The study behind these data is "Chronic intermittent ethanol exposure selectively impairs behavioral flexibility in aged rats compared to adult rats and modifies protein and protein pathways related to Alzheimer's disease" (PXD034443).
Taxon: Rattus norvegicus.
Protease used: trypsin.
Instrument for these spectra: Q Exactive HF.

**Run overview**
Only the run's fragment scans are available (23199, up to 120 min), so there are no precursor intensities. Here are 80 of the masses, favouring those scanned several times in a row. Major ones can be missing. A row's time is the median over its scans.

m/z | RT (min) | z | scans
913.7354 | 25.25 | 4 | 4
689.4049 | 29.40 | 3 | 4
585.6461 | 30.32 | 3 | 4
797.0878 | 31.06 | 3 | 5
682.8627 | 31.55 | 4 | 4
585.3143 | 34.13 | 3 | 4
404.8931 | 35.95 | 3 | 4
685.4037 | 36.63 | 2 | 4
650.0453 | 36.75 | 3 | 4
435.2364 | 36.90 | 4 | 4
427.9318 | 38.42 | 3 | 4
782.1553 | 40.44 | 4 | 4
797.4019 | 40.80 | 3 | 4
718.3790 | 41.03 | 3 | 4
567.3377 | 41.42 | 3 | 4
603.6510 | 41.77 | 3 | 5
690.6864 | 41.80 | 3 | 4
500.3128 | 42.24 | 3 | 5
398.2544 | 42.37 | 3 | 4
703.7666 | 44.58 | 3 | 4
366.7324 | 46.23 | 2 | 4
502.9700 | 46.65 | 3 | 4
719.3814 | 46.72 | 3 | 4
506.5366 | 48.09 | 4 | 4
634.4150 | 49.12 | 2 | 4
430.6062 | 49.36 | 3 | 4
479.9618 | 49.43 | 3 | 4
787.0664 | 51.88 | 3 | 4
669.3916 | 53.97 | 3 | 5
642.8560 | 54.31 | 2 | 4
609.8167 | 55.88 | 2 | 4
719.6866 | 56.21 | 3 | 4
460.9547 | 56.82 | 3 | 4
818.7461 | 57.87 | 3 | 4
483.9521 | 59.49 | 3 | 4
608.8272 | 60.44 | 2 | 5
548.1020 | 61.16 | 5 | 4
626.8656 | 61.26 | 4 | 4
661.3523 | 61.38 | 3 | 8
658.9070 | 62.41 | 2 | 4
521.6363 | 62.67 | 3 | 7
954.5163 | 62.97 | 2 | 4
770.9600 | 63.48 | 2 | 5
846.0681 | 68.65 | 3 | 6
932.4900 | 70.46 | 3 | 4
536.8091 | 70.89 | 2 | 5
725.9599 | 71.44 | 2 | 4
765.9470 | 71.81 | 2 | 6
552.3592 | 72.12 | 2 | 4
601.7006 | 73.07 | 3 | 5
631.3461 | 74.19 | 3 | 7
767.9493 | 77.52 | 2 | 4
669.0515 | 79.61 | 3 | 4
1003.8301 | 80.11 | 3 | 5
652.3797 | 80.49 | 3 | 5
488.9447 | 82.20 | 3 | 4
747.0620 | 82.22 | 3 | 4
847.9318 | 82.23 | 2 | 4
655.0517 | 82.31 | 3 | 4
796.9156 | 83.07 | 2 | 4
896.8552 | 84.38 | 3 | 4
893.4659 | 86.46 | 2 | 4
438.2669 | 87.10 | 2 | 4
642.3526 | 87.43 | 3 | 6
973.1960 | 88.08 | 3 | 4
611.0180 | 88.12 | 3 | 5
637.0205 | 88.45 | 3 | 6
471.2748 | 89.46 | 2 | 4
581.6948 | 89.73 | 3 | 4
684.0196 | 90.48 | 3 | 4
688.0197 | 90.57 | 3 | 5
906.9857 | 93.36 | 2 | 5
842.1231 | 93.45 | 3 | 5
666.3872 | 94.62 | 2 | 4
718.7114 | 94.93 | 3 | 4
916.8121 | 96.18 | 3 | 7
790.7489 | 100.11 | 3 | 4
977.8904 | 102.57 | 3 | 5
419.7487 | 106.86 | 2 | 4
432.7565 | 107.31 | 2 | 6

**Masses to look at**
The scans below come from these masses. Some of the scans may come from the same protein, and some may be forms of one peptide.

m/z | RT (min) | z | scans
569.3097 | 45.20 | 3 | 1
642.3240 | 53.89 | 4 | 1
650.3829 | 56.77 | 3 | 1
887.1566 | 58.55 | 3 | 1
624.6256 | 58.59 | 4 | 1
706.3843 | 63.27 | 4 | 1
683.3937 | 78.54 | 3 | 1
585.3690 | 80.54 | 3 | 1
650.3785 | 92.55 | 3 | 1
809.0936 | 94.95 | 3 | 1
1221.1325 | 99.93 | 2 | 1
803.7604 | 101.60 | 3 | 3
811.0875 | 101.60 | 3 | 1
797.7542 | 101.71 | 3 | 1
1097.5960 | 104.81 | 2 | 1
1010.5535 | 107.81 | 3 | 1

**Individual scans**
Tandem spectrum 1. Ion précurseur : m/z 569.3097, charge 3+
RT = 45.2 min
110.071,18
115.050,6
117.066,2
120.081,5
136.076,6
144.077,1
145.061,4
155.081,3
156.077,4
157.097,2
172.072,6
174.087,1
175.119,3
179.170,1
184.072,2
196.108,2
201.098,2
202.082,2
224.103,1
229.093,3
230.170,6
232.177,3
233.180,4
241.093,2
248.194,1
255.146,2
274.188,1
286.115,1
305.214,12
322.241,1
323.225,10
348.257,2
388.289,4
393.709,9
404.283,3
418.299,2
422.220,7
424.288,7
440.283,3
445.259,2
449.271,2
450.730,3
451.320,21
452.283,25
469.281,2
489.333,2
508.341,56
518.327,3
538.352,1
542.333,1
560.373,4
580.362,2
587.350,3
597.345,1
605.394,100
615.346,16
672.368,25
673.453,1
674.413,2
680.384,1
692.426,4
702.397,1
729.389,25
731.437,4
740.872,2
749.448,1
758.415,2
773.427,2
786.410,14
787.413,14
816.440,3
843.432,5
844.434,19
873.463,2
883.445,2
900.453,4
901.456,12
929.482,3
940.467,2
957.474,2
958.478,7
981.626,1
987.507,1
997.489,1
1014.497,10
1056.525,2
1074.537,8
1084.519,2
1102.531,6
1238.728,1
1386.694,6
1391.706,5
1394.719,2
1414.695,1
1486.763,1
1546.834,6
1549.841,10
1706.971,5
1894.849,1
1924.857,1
Candidate peptides:
- (tmtpro)-FYGGGGGGGSPGK(tmtpro): 0.99
Identified fragments: 451.320 = y1 +K(tmtpro), 508.341 = y2 +G, 605.394 = y3 +P, 692.426 = y4 +S, 749.448 = y5 +G, 452.283 = b1 +(tmtpro)-F, 615.346 = b2 +Y, 672.368 = b3 +G, 729.389 = b4 +G, 786.410 = b5 +G, 843.432 = b6 +G, 900.453 = b7 +G, 957.474 = b8 +G, 1014.497 = b9 +G, 674.413 = y4-H2O, 731.437 = y5-H2O, 424.288 = a1, 587.350 = a2, 758.415 = a5, 929.482 = a8, 115.050 = internal GG, 117.066 = internal GS-CO, 145.061 = internal GS, 155.081 = internal PG, 172.072 = internal GGG, 184.072 = internal GGS-H2O, 202.082 = internal GGS, 229.093 = internal GGGG, 120.081 = imm F, 136.076 = imm Y, 305.214 = cleaved tag

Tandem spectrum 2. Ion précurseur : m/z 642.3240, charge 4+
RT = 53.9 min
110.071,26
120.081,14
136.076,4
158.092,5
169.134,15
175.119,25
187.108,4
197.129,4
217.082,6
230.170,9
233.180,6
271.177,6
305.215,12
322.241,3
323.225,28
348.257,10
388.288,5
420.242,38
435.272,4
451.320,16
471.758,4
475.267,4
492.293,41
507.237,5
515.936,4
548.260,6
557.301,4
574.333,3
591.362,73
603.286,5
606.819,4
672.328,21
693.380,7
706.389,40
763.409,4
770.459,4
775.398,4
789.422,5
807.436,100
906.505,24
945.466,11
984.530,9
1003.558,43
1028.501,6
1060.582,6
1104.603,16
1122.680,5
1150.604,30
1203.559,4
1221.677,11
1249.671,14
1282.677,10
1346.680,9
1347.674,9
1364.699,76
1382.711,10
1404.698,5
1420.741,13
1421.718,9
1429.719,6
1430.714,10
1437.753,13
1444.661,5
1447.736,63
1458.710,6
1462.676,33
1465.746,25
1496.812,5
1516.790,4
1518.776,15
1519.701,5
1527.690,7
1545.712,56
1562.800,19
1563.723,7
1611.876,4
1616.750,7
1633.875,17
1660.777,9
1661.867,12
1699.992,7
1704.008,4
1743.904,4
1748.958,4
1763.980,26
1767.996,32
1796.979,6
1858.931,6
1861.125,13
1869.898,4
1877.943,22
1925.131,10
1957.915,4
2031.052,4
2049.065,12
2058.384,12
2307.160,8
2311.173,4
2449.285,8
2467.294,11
Candidate peptides:
- (tmtpro)-DHDRRPS(ph)VDTPVTDVGFLR: 0.98
Identified fragments: 175.119 = y1 +R, 435.272 = y3 +FL, 492.293 = y4 +G, 591.362 = y5 +V, 706.389 = y6 +D, 807.436 = y7 +T, 906.505 = y8 +V, 1003.558 = y9 +P, 1104.603 = y10 +T, 420.242 = b1 +(tmtpro)-D, 557.301 = b2 +H, 672.328 = b3 +D, 984.530 = b5 +RR, 1462.676 = b9, 1563.723 = b10 +T, 1660.777 = b11 +P, 158.092 = y1-NH3, 271.177 = y2-NH3, 475.267 = y4-NH3, 574.333 = y5-NH3, 789.422 = y7-H2O, 1796.979 = y16-H3PO4, 2049.065 = y18-H3PO4, 1150.604 = b7-H3PO4, 1249.671 = b8-H3PO4, 1364.699 = b9-H3PO4, 1444.661 = b9-H2O, 1465.746 = b10-H3PO4, 1545.712 = b10-H2O, 1562.800 = b11-H3PO4, 1661.867 = b12-H3PO4, 1877.943 = b14-H3PO4, 1957.915 = b14-H2O, 169.134 = internal PV-CO, 197.129 = internal PV, 217.082 = internal DT, 110.071 = imm H, 120.081 = imm F, 305.215 = cleaved tag

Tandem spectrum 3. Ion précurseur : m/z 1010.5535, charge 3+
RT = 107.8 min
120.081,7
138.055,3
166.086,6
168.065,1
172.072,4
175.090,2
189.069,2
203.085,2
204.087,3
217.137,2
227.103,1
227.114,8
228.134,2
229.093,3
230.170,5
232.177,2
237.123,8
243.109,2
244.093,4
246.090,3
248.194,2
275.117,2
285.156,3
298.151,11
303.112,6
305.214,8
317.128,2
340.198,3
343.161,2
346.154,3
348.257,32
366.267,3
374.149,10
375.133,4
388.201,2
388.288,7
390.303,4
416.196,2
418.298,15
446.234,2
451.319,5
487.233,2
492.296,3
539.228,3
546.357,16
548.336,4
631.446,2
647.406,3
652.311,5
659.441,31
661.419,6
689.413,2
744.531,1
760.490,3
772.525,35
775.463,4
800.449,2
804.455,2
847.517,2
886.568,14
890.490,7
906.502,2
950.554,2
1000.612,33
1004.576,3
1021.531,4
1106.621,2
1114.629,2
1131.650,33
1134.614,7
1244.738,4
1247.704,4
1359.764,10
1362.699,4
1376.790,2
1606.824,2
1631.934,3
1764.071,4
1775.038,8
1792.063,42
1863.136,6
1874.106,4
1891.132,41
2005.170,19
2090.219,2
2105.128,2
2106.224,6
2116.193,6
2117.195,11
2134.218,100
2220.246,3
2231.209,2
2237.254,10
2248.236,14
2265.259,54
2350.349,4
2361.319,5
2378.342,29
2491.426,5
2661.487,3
Candidate peptides:
- (tmtpro)-IQLINNMLDK(tmtpro)VNEMIIGGGMAF: 0.99
Identified fragments: 166.086 = y1 +F, 237.123 = y2 +A, 539.228 = y6, 652.311 = y7 +I, 418.298 = b1 +(tmtpro)-I, 546.357 = b2 +Q, 659.441 = b3 +L, 772.525 = b4 +I, 886.568 = b5 +N, 1000.612 = b6 +N, 1131.650 = b7 +M, 1244.738 = b8 +L, 1359.764 = b9 +D, 1792.063 = b10 +K(tmtpro), 1891.132 = b11 +V, 2005.170 = b12 +N, 2134.218 = b13 +E, 2265.259 = b14 +M, 2378.342 = b15 +I, 2491.426 = b16 +I, 1114.629 = b7-NH3, 1775.038 = b10-NH3, 1874.106 = b11-NH3, 2116.193 = b13-H2O, 2117.195 = b13-NH3, 2248.236 = b14-NH3, 2361.319 = b15-NH3, 390.303 = a1, 631.446 = a3, 744.531 = a4, 1764.071 = a10, 1863.136 = a11, 2106.224 = a13, 2237.254 = a14, 2350.349 = a15, 172.072 = internal GGG, 175.090 = internal MA-CO, 189.069 = internal GM, 203.085 = internal MA, 228.134 = internal IN, 229.093 = internal NN, 244.093 = internal NE, 246.090 = internal NM, 285.156 = internal IGGG, 303.112 = internal GGGM, 317.128 = internal GGMA, 343.161 = internal VNE, 375.133 = internal NEM, 548.336 = internal DK(tmtpro), 647.406 = internal DK(tmtpro)V, 661.419 = internal LDK(tmtpro), 760.490 = internal LDK(tmtpro)V, 775.463 = internal K(tmtpro)VNE, 120.081 = imm F, 305.214 = cleaved tag

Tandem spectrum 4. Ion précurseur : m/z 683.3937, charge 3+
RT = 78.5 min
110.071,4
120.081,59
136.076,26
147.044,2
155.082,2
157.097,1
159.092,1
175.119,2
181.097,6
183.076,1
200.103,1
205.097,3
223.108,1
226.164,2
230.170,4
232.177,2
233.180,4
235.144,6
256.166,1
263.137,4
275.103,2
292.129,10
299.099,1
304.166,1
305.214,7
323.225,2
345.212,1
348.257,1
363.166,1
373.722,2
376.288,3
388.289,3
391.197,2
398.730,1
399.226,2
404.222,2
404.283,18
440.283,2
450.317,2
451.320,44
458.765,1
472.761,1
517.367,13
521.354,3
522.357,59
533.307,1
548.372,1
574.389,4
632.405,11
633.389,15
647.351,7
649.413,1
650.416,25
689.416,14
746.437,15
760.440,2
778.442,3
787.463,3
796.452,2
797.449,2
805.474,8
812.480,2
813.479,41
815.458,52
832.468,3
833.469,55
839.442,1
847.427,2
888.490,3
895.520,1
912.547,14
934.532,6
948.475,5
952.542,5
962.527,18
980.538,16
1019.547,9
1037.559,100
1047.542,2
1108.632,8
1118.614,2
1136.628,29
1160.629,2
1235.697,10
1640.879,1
Candidate peptides: unknown

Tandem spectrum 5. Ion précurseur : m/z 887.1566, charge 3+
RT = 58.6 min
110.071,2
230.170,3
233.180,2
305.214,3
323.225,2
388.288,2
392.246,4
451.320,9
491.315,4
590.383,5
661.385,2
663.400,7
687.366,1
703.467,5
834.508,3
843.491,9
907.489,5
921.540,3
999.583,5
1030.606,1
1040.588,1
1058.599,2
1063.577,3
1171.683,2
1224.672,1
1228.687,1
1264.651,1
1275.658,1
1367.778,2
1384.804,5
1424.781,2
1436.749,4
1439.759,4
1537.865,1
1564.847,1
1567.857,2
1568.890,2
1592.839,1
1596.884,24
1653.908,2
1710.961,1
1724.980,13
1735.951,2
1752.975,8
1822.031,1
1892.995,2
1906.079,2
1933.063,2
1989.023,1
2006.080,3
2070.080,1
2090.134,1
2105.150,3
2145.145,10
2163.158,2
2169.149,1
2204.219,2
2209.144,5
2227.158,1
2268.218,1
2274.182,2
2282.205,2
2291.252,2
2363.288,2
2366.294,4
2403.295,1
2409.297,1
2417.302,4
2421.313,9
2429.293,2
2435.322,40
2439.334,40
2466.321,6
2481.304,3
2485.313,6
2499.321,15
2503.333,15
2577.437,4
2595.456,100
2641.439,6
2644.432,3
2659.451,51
Candidate peptides:
- (tmtpro)-SVVLMSHLGRPDGVPM(ox)PDK(tmtpro): 0.99
Identified fragments: 451.320 = y1 +K(tmtpro), 663.400 = y3 +PD, 907.489 = y5 +PM(ox), 1063.577 = y7 +GV, 1275.658 = y9 +PD, 2070.080 = y16, 2169.149 = y17 +V, 2268.218 = y18 +V, 392.246 = b1 +(tmtpro)-S, 491.315 = b2 +V, 590.383 = b3 +V, 703.467 = b4 +L, 834.508 = b5 +M, 921.540 = b6 +S, 1058.599 = b7 +H, 1171.683 = b8 +L, 1384.804 = b10 +GR, 1596.884 = b12 +PD, 1653.908 = b13 +G, 1752.975 = b14 +V, 2209.144 = b18, 843.491 = y5-CH4SO, 999.583 = y7-CH4SO, 1424.781 = y11-CH4SO, 1537.865 = y12-CH4SO, 1892.995 = y15-CH4SO, 2006.080 = y16-CH4SO, 2105.150 = y17-CH4SO, 2204.219 = y18-CH4SO, 1040.588 = b7-H2O, 1367.778 = b10-NH3, 1735.951 = b14-NH3, 1933.063 = b16-CH4SO, 2145.145 = b18-CH4SO, 1030.606 = a7, 1568.890 = a12, 1724.980 = a14, 2659.451 = prec, 110.071 = imm H, 305.214 = cleaved tag

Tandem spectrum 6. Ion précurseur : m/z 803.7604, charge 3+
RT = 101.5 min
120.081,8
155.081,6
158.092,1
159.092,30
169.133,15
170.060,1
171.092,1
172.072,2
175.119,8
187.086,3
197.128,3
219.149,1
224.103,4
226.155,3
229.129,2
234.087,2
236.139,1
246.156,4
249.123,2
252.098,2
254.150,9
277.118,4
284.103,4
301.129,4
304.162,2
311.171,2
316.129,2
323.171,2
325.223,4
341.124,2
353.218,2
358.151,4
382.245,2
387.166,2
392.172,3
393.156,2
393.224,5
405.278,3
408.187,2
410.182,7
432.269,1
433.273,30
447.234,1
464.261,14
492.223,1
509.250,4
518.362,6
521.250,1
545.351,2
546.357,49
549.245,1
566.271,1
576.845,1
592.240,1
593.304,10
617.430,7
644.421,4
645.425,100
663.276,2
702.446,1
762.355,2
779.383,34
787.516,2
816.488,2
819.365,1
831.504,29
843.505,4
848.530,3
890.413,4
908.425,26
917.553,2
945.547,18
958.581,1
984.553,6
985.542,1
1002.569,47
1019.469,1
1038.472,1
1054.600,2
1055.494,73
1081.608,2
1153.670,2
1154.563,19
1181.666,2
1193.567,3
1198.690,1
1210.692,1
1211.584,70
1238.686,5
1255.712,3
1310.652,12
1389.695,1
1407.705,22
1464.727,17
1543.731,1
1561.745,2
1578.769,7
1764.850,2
Candidate peptides:
- (tmtpro)-QIVWNGPVGVFEWEAFAR: 0.99
Identified fragments: 175.119 = y1 +R, 246.156 = y2 +A, 393.224 = y3 +F, 464.261 = y4 +A, 593.304 = y5 +E, 779.383 = y6 +W, 908.425 = y7 +E, 1055.494 = y8 +F, 1154.563 = y9 +V, 1211.584 = y10 +G, 1310.652 = y11 +V, 1407.705 = y12 +P, 1464.727 = y13 +G, 1578.769 = y14 +N, 1764.850 = y15 +W, 433.273 = b1 +(tmtpro)-Q, 546.357 = b2 +I, 645.425 = b3 +V, 831.504 = b4 +W, 945.547 = b5 +N, 1002.569 = b6 +G, 1198.690 = b8 +PV, 1255.712 = b9 +G, 158.092 = y1-NH3, 229.129 = y2-NH3, 447.234 = y4-NH3, 762.355 = y6-NH3, 890.413 = y7-H2O, 1038.472 = y8-NH3, 1193.567 = y10-H2O, 1389.695 = y12-H2O, 1561.745 = y14-NH3, 984.553 = b6-H2O, 985.542 = b6-NH3, 1081.608 = b7-H2O, 1181.666 = b8-NH3, 1238.686 = b9-NH3, 405.278 = a1, 518.362 = a2, 617.430 = a3, 917.553 = a5, 155.081 = internal GP, 169.133 = internal PV-CO, 172.072 = internal NG, 197.128 = internal PV, 249.123 = internal FE-CO, 254.150 = internal GPV, 277.118 = internal FE, 301.129 = internal WN, 311.171 = internal GPVG, 316.129 = internal EW, 353.218 = internal PVGV, 358.151 = internal WNG, 387.166 = internal WEA, 592.240 = internal FEWE, 120.081 = imm F, 159.092 = imm W

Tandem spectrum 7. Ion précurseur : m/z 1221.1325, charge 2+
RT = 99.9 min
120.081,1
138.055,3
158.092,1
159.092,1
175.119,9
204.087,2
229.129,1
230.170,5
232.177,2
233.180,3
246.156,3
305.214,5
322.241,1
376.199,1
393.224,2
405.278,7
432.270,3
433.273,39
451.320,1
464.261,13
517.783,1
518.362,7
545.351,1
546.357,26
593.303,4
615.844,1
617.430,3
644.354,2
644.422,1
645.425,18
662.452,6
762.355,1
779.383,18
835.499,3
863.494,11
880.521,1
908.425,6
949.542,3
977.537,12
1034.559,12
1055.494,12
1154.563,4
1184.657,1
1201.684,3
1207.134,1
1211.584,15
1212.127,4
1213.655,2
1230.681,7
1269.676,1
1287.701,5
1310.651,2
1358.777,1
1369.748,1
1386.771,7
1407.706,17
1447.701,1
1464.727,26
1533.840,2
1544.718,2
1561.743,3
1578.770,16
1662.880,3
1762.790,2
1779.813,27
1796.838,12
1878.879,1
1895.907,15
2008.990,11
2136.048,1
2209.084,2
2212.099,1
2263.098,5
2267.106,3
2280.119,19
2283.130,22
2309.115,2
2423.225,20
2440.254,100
Relative to scan 6, this peptide measures about 31.99 Da heavier. Recurring here: scan 6's y7, y8, y9, y10, y11, y12, y13 and y14. Moved by the same mass: scan 6's b4 to 863.494, b5 to 977.537, b6 to 1034.559, b8 to 1230.681, b9 to 1287.701.
Candidate peptides:
- (tmtpro)-QIVW(diox)NGPVGVFEWEAFAR: 0.90
Identified fragments: 175.119 = y1 +R, 246.156 = y2 +A, 393.224 = y3 +F, 464.261 = y4 +A, 593.303 = y5 +E, 779.383 = y6 +W, 908.425 = y7 +E, 1055.494 = y8 +F, 1154.563 = y9 +V, 1211.584 = y10 +G, 1310.651 = y11 +V, 1407.706 = y12 +P, 1464.727 = y13 +G, 1578.770 = y14 +N, 1796.838 = y15 +W(diox), 1895.907 = y16 +V, 2008.990 = y17 +I, 433.273 = b1 +(tmtpro)-Q, 546.357 = b2 +I, 645.425 = b3 +V, 863.494 = b4 +W(diox), 977.537 = b5 +N, 1034.559 = b6 +G, 1230.681 = b8 +PV, 1287.701 = b9 +G, 1386.771 = b10 +V, 1533.840 = b11 +F, 1662.880 = b12 +E, 158.092 = y1-NH3, 229.129 = y2-NH3, 376.199 = y3-NH3, 762.355 = y6-NH3, 1447.701 = y13-NH3, 1561.743 = y14-NH3, 1779.813 = y15-NH3, 1878.879 = y16-NH3, 1213.655 = b8-NH3, 1369.748 = b10-NH3, 405.278 = a1, 518.362 = a2, 617.430 = a3, 835.499 = a4, 949.542 = a5, 1358.777 = a10, 1212.127 = prec-H2O²⁺, 120.081 = imm F, 159.092 = imm W, 305.214 = cleaved tag

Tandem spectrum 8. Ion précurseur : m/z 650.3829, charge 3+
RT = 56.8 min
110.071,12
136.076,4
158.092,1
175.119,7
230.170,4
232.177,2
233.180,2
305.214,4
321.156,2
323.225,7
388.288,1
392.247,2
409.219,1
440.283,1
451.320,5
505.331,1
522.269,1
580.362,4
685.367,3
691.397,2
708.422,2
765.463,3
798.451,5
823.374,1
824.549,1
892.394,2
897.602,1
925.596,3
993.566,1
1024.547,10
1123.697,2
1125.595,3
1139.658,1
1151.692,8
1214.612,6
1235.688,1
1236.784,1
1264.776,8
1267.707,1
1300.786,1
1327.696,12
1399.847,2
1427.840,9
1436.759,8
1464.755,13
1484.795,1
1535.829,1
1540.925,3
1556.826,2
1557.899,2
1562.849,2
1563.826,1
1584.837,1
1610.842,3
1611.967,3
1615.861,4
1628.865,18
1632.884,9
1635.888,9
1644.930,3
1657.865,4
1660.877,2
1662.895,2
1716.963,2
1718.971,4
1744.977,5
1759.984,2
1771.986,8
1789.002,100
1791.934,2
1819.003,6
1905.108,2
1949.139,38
Candidate peptides:
- (tmtpro)-SK(tmtpro)TPEIYLAYR: 0.99
Identified fragments: 175.119 = y1 +R, 409.219 = y3 +AY, 685.367 = y5 +YL, 798.451 = y6 +I, 1024.547 = y8 +PE, 1125.595 = y9 +T, 1557.899 = y10 +K(tmtpro), 392.247 = b1 +(tmtpro)-S, 824.549 = b2 +K(tmtpro), 925.596 = b3 +T, 1151.692 = b5 +PE, 1264.776 = b6 +I, 1427.840 = b7 +Y, 1540.925 = b8 +L, 1611.967 = b9 +A, 158.092 = y1-NH3, 321.156 = y2-NH3, 897.602 = a3, 1123.697 = a5, 1236.784 = a6, 1399.847 = a7, 1949.139 = prec, 136.076 = imm Y, 305.214 = cleaved tag

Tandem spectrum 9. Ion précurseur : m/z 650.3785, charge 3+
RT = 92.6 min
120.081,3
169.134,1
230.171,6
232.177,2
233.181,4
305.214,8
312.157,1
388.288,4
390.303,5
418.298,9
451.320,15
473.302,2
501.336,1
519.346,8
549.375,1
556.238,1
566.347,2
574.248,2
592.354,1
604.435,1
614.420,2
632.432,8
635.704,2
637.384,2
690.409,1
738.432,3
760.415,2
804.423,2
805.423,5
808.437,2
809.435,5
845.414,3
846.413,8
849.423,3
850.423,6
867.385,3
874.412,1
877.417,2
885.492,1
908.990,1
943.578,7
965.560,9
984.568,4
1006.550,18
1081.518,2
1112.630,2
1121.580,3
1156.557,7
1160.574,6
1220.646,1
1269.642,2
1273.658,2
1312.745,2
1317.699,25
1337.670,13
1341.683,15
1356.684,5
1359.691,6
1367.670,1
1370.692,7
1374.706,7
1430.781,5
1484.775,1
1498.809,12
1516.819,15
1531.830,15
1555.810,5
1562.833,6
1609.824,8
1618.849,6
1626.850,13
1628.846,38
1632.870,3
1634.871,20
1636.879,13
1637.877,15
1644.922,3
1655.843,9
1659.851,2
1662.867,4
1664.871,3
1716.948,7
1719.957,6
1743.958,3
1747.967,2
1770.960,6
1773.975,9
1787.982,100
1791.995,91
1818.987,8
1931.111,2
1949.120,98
Candidate peptides:
- (tmtpro)-ITLPVDFVTADK(tmtpro) with a sodium ion in place of a proton (+21.982 Da); the site is not settled: 0.90
Identified fragments: 451.320 = y1 +K(tmtpro), 566.347 = y2 +D, 637.384 = y3 +A, 738.432 = y4 +T, 984.568 = y6 +FV, 1121.580 = y7 +D(na), 1220.646 = y8 +V, 1317.699 = y9 +P, 1430.781 = y10 +L, 1531.830 = y11 +T, 418.298 = b1 +(tmtpro)-I, 519.346 = b2 +T, 632.432 = b3 +L, 965.560 = b6 +PVD(na), 1112.630 = b7 +F, 1312.745 = b9 +VT, 1498.809 = b11 +AD, 501.336 = b2-H2O, 614.420 = b3-H2O, 390.303 = a1, 604.435 = a3, 1949.120 = prec, 120.081 = imm F, 305.214 = cleaved tag

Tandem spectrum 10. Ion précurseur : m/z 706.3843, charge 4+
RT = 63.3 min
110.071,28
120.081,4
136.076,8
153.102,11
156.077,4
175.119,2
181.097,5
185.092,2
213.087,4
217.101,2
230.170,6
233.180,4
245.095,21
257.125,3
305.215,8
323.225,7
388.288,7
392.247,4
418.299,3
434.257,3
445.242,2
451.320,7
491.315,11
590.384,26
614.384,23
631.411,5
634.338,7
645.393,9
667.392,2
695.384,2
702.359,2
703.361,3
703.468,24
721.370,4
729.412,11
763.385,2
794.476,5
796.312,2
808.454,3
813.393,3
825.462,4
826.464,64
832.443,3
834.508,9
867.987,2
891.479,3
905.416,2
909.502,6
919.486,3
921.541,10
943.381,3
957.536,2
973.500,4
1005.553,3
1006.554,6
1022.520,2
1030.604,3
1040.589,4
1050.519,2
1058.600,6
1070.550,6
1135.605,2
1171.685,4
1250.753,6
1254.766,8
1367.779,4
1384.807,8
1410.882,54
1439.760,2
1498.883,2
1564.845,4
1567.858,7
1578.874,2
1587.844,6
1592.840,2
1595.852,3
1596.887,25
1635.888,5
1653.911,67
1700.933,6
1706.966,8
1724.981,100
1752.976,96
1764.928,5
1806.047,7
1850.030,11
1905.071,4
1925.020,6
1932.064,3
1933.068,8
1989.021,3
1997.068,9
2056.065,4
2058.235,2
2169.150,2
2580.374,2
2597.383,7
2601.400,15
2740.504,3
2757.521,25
Against scan 5, the neutral mass is about 163.06 Da heavier. The peaks in common include that scan's b5, b6, b7, b8, b10, b12, b13 and b14. Shifted by that mass: scan 5's y1 to 614.384 (y2 here), y3 to 826.464 (y4 here), y5 to 1070.550 (y6 here).
Candidate peptides:
- (tmtpro)-SVVLMSHLGRPDGVPM(ox)PDK(tmtpro)Y: 0.98
Identified fragments: 614.384 = y2 +K(tmtpro)Y, 729.412 = y3 +D, 826.464 = y4 +P, 973.500 = y5 +M(ox), 1070.550 = y6 +P, 1764.928 = y13, 1989.021 = y15 +SH, 392.247 = b1 +(tmtpro)-S, 491.315 = b2 +V, 590.384 = b3 +V, 703.468 = b4 +L, 834.508 = b5 +M, 921.541 = b6 +S, 1058.600 = b7 +H, 1171.685 = b8 +L, 1384.807 = b10 +GR, 1596.887 = b12 +PD, 1653.911 = b13 +G, 1752.976 = b14 +V, 1850.030 = b15 +P, 1997.068 = b16 +M(ox), 808.454 = y4-H2O, 909.502 = y5-CH4SO, 1006.554 = y6-CH4SO, 1587.844 = y12-CH4SO, 1700.933 = y13-CH4SO, 1925.020 = y15-CH4SO, 2056.065 = y16-CH4SO, 2169.150 = y17-CH4SO, 1040.589 = b7-H2O, 1367.779 = b10-NH3, 1578.874 = b12-H2O, 1635.888 = b13-H2O, 867.987 = b14-H2O²⁺, 1933.068 = b16-CH4SO, 1030.604 = a7, 1724.981 = a14, 185.092 = internal PD-CO, 213.087 = internal PD, 217.101 = internal PM(ox)-CO, 245.095 = internal PM(ox), 645.393 = internal PDK(tmtpro), 110.071 = imm H, 136.076 = imm Y, 305.215 = cleaved tag

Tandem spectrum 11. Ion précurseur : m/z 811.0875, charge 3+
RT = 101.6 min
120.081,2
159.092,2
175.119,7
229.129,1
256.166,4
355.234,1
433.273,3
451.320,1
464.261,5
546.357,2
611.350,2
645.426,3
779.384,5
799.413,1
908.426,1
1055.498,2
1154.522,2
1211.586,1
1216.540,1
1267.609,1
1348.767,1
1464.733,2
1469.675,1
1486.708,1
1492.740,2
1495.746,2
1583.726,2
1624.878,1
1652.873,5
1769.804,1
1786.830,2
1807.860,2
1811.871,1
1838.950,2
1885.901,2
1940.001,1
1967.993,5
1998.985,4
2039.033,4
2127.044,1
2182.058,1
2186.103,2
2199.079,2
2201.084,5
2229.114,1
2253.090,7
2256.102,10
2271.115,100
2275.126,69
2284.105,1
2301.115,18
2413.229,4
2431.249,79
Candidate peptides: unidentified

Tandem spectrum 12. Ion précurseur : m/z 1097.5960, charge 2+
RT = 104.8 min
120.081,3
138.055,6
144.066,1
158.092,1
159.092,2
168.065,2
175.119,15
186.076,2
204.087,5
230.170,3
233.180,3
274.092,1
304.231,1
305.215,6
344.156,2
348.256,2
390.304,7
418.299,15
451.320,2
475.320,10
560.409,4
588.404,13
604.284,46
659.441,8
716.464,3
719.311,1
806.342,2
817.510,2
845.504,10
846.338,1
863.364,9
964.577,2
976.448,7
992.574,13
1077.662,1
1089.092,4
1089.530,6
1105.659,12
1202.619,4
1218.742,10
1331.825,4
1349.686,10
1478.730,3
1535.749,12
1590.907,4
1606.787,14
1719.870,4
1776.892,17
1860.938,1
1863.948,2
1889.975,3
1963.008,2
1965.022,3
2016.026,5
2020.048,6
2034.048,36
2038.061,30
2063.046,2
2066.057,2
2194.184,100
Candidate peptides:
- (tmtpro)-LGLAGEFLLLGSDGWADR: 0.99
Identified fragments: 175.119 = y1 +R, 604.284 = y5, 719.311 = y6 +D, 806.342 = y7 +S, 863.364 = y8 +G, 976.448 = y9 +L, 1089.530 = y10 +L, 1202.619 = y11 +L, 1349.686 = y12 +F, 1478.730 = y13 +E, 1535.749 = y14 +G, 1606.787 = y15 +A, 1719.870 = y16 +L, 1776.892 = y17 +G, 418.299 = b1 +(tmtpro)-L, 475.320 = b2 +G, 588.404 = b3 +L, 659.441 = b4 +A, 716.464 = b5 +G, 845.504 = b6 +E, 992.574 = b7 +F, 1105.659 = b8 +L, 1218.742 = b9 +L, 1331.825 = b10 +L, 1590.907 = b13 +GSD, 158.092 = y1-NH3, 344.156 = y3-NH3, 846.338 = y8-NH3, 390.304 = a1, 560.409 = a3, 817.510 = a6, 964.577 = a7, 1077.662 = a8, 1089.092 = prec-NH3²⁺, 2194.184 = prec, 120.081 = imm F, 159.092 = imm W, 305.215 = cleaved tag

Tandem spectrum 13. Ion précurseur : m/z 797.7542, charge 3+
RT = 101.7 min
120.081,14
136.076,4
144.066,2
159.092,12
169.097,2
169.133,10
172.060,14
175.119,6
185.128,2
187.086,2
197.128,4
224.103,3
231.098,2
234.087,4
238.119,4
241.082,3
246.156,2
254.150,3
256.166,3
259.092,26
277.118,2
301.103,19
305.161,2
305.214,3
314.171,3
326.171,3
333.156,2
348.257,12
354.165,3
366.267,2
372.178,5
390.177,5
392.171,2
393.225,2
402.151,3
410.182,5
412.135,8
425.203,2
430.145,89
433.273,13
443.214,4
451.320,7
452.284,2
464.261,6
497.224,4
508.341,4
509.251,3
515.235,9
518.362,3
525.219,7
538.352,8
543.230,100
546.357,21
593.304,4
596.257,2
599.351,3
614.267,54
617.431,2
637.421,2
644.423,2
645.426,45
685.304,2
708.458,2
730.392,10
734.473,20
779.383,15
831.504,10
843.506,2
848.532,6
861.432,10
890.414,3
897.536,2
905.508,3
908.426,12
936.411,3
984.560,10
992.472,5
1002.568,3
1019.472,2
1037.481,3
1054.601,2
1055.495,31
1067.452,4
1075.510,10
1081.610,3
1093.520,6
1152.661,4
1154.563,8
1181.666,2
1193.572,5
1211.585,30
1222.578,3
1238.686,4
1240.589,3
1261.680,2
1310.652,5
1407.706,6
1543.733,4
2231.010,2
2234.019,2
Candidate peptides: not identified

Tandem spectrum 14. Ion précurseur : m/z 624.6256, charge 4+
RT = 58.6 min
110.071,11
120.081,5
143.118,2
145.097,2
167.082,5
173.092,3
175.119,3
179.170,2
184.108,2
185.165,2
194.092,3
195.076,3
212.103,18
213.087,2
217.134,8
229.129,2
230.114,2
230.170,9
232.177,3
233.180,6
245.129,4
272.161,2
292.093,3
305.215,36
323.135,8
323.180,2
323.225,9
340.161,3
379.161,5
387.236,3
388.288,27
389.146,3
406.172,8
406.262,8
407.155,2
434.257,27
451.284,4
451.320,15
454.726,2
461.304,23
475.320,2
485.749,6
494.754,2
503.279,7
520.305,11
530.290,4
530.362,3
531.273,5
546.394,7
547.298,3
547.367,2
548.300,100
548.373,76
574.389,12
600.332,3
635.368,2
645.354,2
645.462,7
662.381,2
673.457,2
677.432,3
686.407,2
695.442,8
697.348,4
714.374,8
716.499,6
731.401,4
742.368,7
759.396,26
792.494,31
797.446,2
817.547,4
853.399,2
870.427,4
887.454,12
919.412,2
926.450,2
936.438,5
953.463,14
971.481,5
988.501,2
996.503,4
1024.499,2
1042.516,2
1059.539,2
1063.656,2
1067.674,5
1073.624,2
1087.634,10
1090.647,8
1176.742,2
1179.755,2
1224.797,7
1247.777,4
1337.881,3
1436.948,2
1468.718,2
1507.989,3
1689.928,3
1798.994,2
Candidate peptides:
- (tmtpro)-ENPNQTAVIK(tmtpro)PFPK(tmtpro): 0.99
Identified fragments: 451.320 = y1 +K(tmtpro), 548.373 = y2 +P, 695.442 = y3 +F, 792.494 = y4 +P, 1224.797 = y5 +K(tmtpro), 1337.881 = y6 +I, 1436.948 = y7 +V, 1507.989 = y8 +A, 434.257 = b1 +(tmtpro)-E, 548.300 = b2 +N, 645.354 = b3 +P, 759.396 = b4 +N, 887.454 = b5 +Q, 988.501 = b6 +T, 1059.539 = b7 +A, 530.362 = y2-H2O, 677.432 = y3-H2O, 530.290 = b2-H2O, 531.273 = b2-NH3, 742.368 = b4-NH3, 870.427 = b5-NH3, 971.481 = b6-NH3, 1042.516 = b7-NH3, 406.262 = a1, 520.305 = a2, 731.401 = a4, 145.097 = internal TA-CO, 173.092 = internal TA, 184.108 = internal NP-CO, 212.103 = internal NP, 217.134 = internal PF-CO, 230.114 = internal QT, 245.129 = internal PF, 272.161 = internal TAV, 340.161 = internal PNQ, 546.394 = internal IK(tmtpro), 645.462 = internal VIK(tmtpro), 716.499 = internal AVIK(tmtpro), 120.081 = imm F, 305.215 = cleaved tag

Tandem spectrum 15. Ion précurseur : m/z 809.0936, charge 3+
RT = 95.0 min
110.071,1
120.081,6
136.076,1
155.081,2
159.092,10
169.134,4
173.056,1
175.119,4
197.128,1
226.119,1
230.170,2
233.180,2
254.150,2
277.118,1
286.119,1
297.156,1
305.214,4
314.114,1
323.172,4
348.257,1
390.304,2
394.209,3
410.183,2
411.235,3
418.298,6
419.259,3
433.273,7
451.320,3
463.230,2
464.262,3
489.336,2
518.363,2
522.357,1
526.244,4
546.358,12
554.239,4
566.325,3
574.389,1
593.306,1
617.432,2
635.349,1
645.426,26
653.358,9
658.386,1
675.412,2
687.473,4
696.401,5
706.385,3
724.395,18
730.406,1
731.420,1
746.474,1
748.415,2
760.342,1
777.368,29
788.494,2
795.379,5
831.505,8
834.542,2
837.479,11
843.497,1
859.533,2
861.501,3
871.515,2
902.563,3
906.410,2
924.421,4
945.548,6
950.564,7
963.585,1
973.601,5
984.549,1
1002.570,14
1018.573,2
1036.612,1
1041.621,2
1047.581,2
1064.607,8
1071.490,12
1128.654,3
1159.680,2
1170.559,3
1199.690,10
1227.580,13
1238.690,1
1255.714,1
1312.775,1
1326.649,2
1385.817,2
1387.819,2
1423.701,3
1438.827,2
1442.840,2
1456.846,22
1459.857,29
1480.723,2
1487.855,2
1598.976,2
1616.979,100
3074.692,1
Against scan 6, the neutral mass is about 16.00 Da heavier. The peaks in common include that scan's b3, b4, b5, b6, b9, y1, y4 and y5. Shifted by that mass: scan 6's y6 to 795.379, y7 to 924.421, y8 to 1071.490, y9 to 1170.559, y10 to 1227.580.
Candidate peptides:
- (tmtpro)-QIVWNGPVGVFEW(ox)EAFAR: 0.90
Identified fragments: 175.119 = y1 +R, 464.262 = y4 +AFA, 593.306 = y5 +E, 297.156 = y5²⁺, 795.379 = y6 +W(ox), 924.421 = y7 +E, 1071.490 = y8 +F, 1170.559 = y9 +V, 1227.580 = y10 +G, 1326.649 = y11 +V, 1423.701 = y12 +P, 1480.723 = y13 +G, 433.273 = b1 +(tmtpro)-Q, 546.358 = b2 +I, 645.426 = b3 +V, 831.505 = b4 +W, 945.548 = b5 +N, 1002.570 = b6 +G, 1255.714 = b9 +PVG, 777.368 = y6-H2O, 906.410 = y7-H2O, 1238.690 = b9-NH3, 518.363 = a2, 617.432 = a3, 254.150 = internal GPV, 120.081 = imm F, 159.092 = imm W, 305.214 = cleaved tag

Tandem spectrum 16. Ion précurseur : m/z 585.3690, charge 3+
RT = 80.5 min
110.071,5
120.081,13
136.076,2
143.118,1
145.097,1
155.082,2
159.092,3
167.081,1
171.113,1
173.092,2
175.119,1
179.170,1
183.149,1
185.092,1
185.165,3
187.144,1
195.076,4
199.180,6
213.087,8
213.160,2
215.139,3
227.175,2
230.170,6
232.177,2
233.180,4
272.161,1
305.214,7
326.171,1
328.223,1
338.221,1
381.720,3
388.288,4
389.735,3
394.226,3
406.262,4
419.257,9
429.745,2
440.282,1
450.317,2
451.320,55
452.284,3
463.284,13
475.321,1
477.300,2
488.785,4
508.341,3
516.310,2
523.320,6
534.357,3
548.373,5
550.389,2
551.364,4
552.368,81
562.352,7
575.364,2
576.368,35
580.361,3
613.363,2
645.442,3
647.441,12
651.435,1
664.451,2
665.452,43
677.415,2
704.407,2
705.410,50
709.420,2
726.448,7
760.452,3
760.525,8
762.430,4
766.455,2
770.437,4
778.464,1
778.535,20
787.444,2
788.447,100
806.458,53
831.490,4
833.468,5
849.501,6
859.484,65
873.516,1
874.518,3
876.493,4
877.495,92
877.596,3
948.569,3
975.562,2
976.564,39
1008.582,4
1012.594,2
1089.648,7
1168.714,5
Candidate peptides:
- (tmtpro)-TGLETAVLLTK(tmtpro): 0.99
Identified fragments: 451.320 = y1 +K(tmtpro), 552.368 = y2 +T, 665.452 = y3 +L, 778.535 = y4 +L, 406.262 = b1 +(tmtpro)-T, 463.284 = b2 +G, 576.368 = b3 +L, 705.410 = b4 +E, 806.458 = b5 +T, 877.495 = b6 +A, 976.564 = b7 +V, 1089.648 = b8 +L, 534.357 = y2-H2O, 647.441 = y3-H2O, 760.525 = y4-H2O, 788.447 = b5-H2O, 859.484 = b6-H2O, 548.373 = a3, 677.415 = a4, 778.464 = a5, 849.501 = a6, 948.569 = a7, 143.118 = internal GL-CO, 145.097 = internal TA-CO, 155.082 = internal TA-H2O, 171.113 = internal GL, 173.092 = internal TA, 185.165 = internal VL-CO, 187.144 = internal LT-CO, 199.180 = internal LL-CO, 213.160 = internal VL, 215.139 = internal LT, 227.175 = internal LL, 272.161 = internal TAV, 328.223 = internal LLT, 305.214 = cleaved tag

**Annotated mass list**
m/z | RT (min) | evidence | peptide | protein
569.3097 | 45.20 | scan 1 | (tmtpro)-FYGGGGGGGSPGK(tmtpro) | Begain
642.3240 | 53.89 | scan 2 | (tmtpro)-DHDRRPS(ph)VDTPVTDVGFLR | Begain
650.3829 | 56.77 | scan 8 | (tmtpro)-SK(tmtpro)TPEIYLAYR | Smarcc2
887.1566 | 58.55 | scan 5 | (tmtpro)-SVVLMSHLGRPDGVPM(ox)PDK(tmtpro) | Pgk1
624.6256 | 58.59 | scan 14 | (tmtpro)-ENPNQTAVIK(tmtpro)PFPK(tmtpro) | Grm5
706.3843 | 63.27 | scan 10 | (tmtpro)-SVVLMSHLGRPDGVPM(ox)PDK(tmtpro)Y | Pgk1
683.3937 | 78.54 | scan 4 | not assigned | -
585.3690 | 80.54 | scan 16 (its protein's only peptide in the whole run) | (tmtpro)-TGLETAVLLTK(tmtpro) | Gdpd2 (rests on one peptide)
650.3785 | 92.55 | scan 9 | (tmtpro)-ITLPVDFVTADK(tmtpro) with a sodium ion in place of a proton (+21.982 Da); the site is not settled | Pgk1
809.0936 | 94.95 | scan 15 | (tmtpro)-QIVWNGPVGVFEW(ox)EAFAR | Pgk1
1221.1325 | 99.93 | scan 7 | (tmtpro)-QIVW(diox)NGPVGVFEWEAFAR | Pgk1
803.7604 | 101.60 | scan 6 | (tmtpro)-QIVWNGPVGVFEWEAFAR | Pgk1
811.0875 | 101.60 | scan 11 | not assigned | -
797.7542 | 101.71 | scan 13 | not assigned | -
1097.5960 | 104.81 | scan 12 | (tmtpro)-LGLAGEFLLLGSDGWADR | Grm5
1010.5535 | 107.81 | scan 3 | (tmtpro)-IQLINNMLDK(tmtpro)VNEMIIGGGMAF | Pgk1

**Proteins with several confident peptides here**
- Scans 1 and 2: 2 peptides of Brain-enriched guanylate kinase-associated protein (Begain, O88881). These scans cover residues 259-277 and 465-477 of its 611 residues.
- Scans 3, 5, 6, 7, 9, 10 and 15: 5 peptides of Phosphoglycerate kinase 1 (Pgk1, P16617). These scans cover residues 57-76, 221-242, 280-291 and 333-350 of its 417 residues.
- Scans 12 and 14: 2 peptides of Metabotropic glutamate receptor 5 (Grm5, P31424). These scans cover residues 292-309 and 940-953 of its 1203 residues.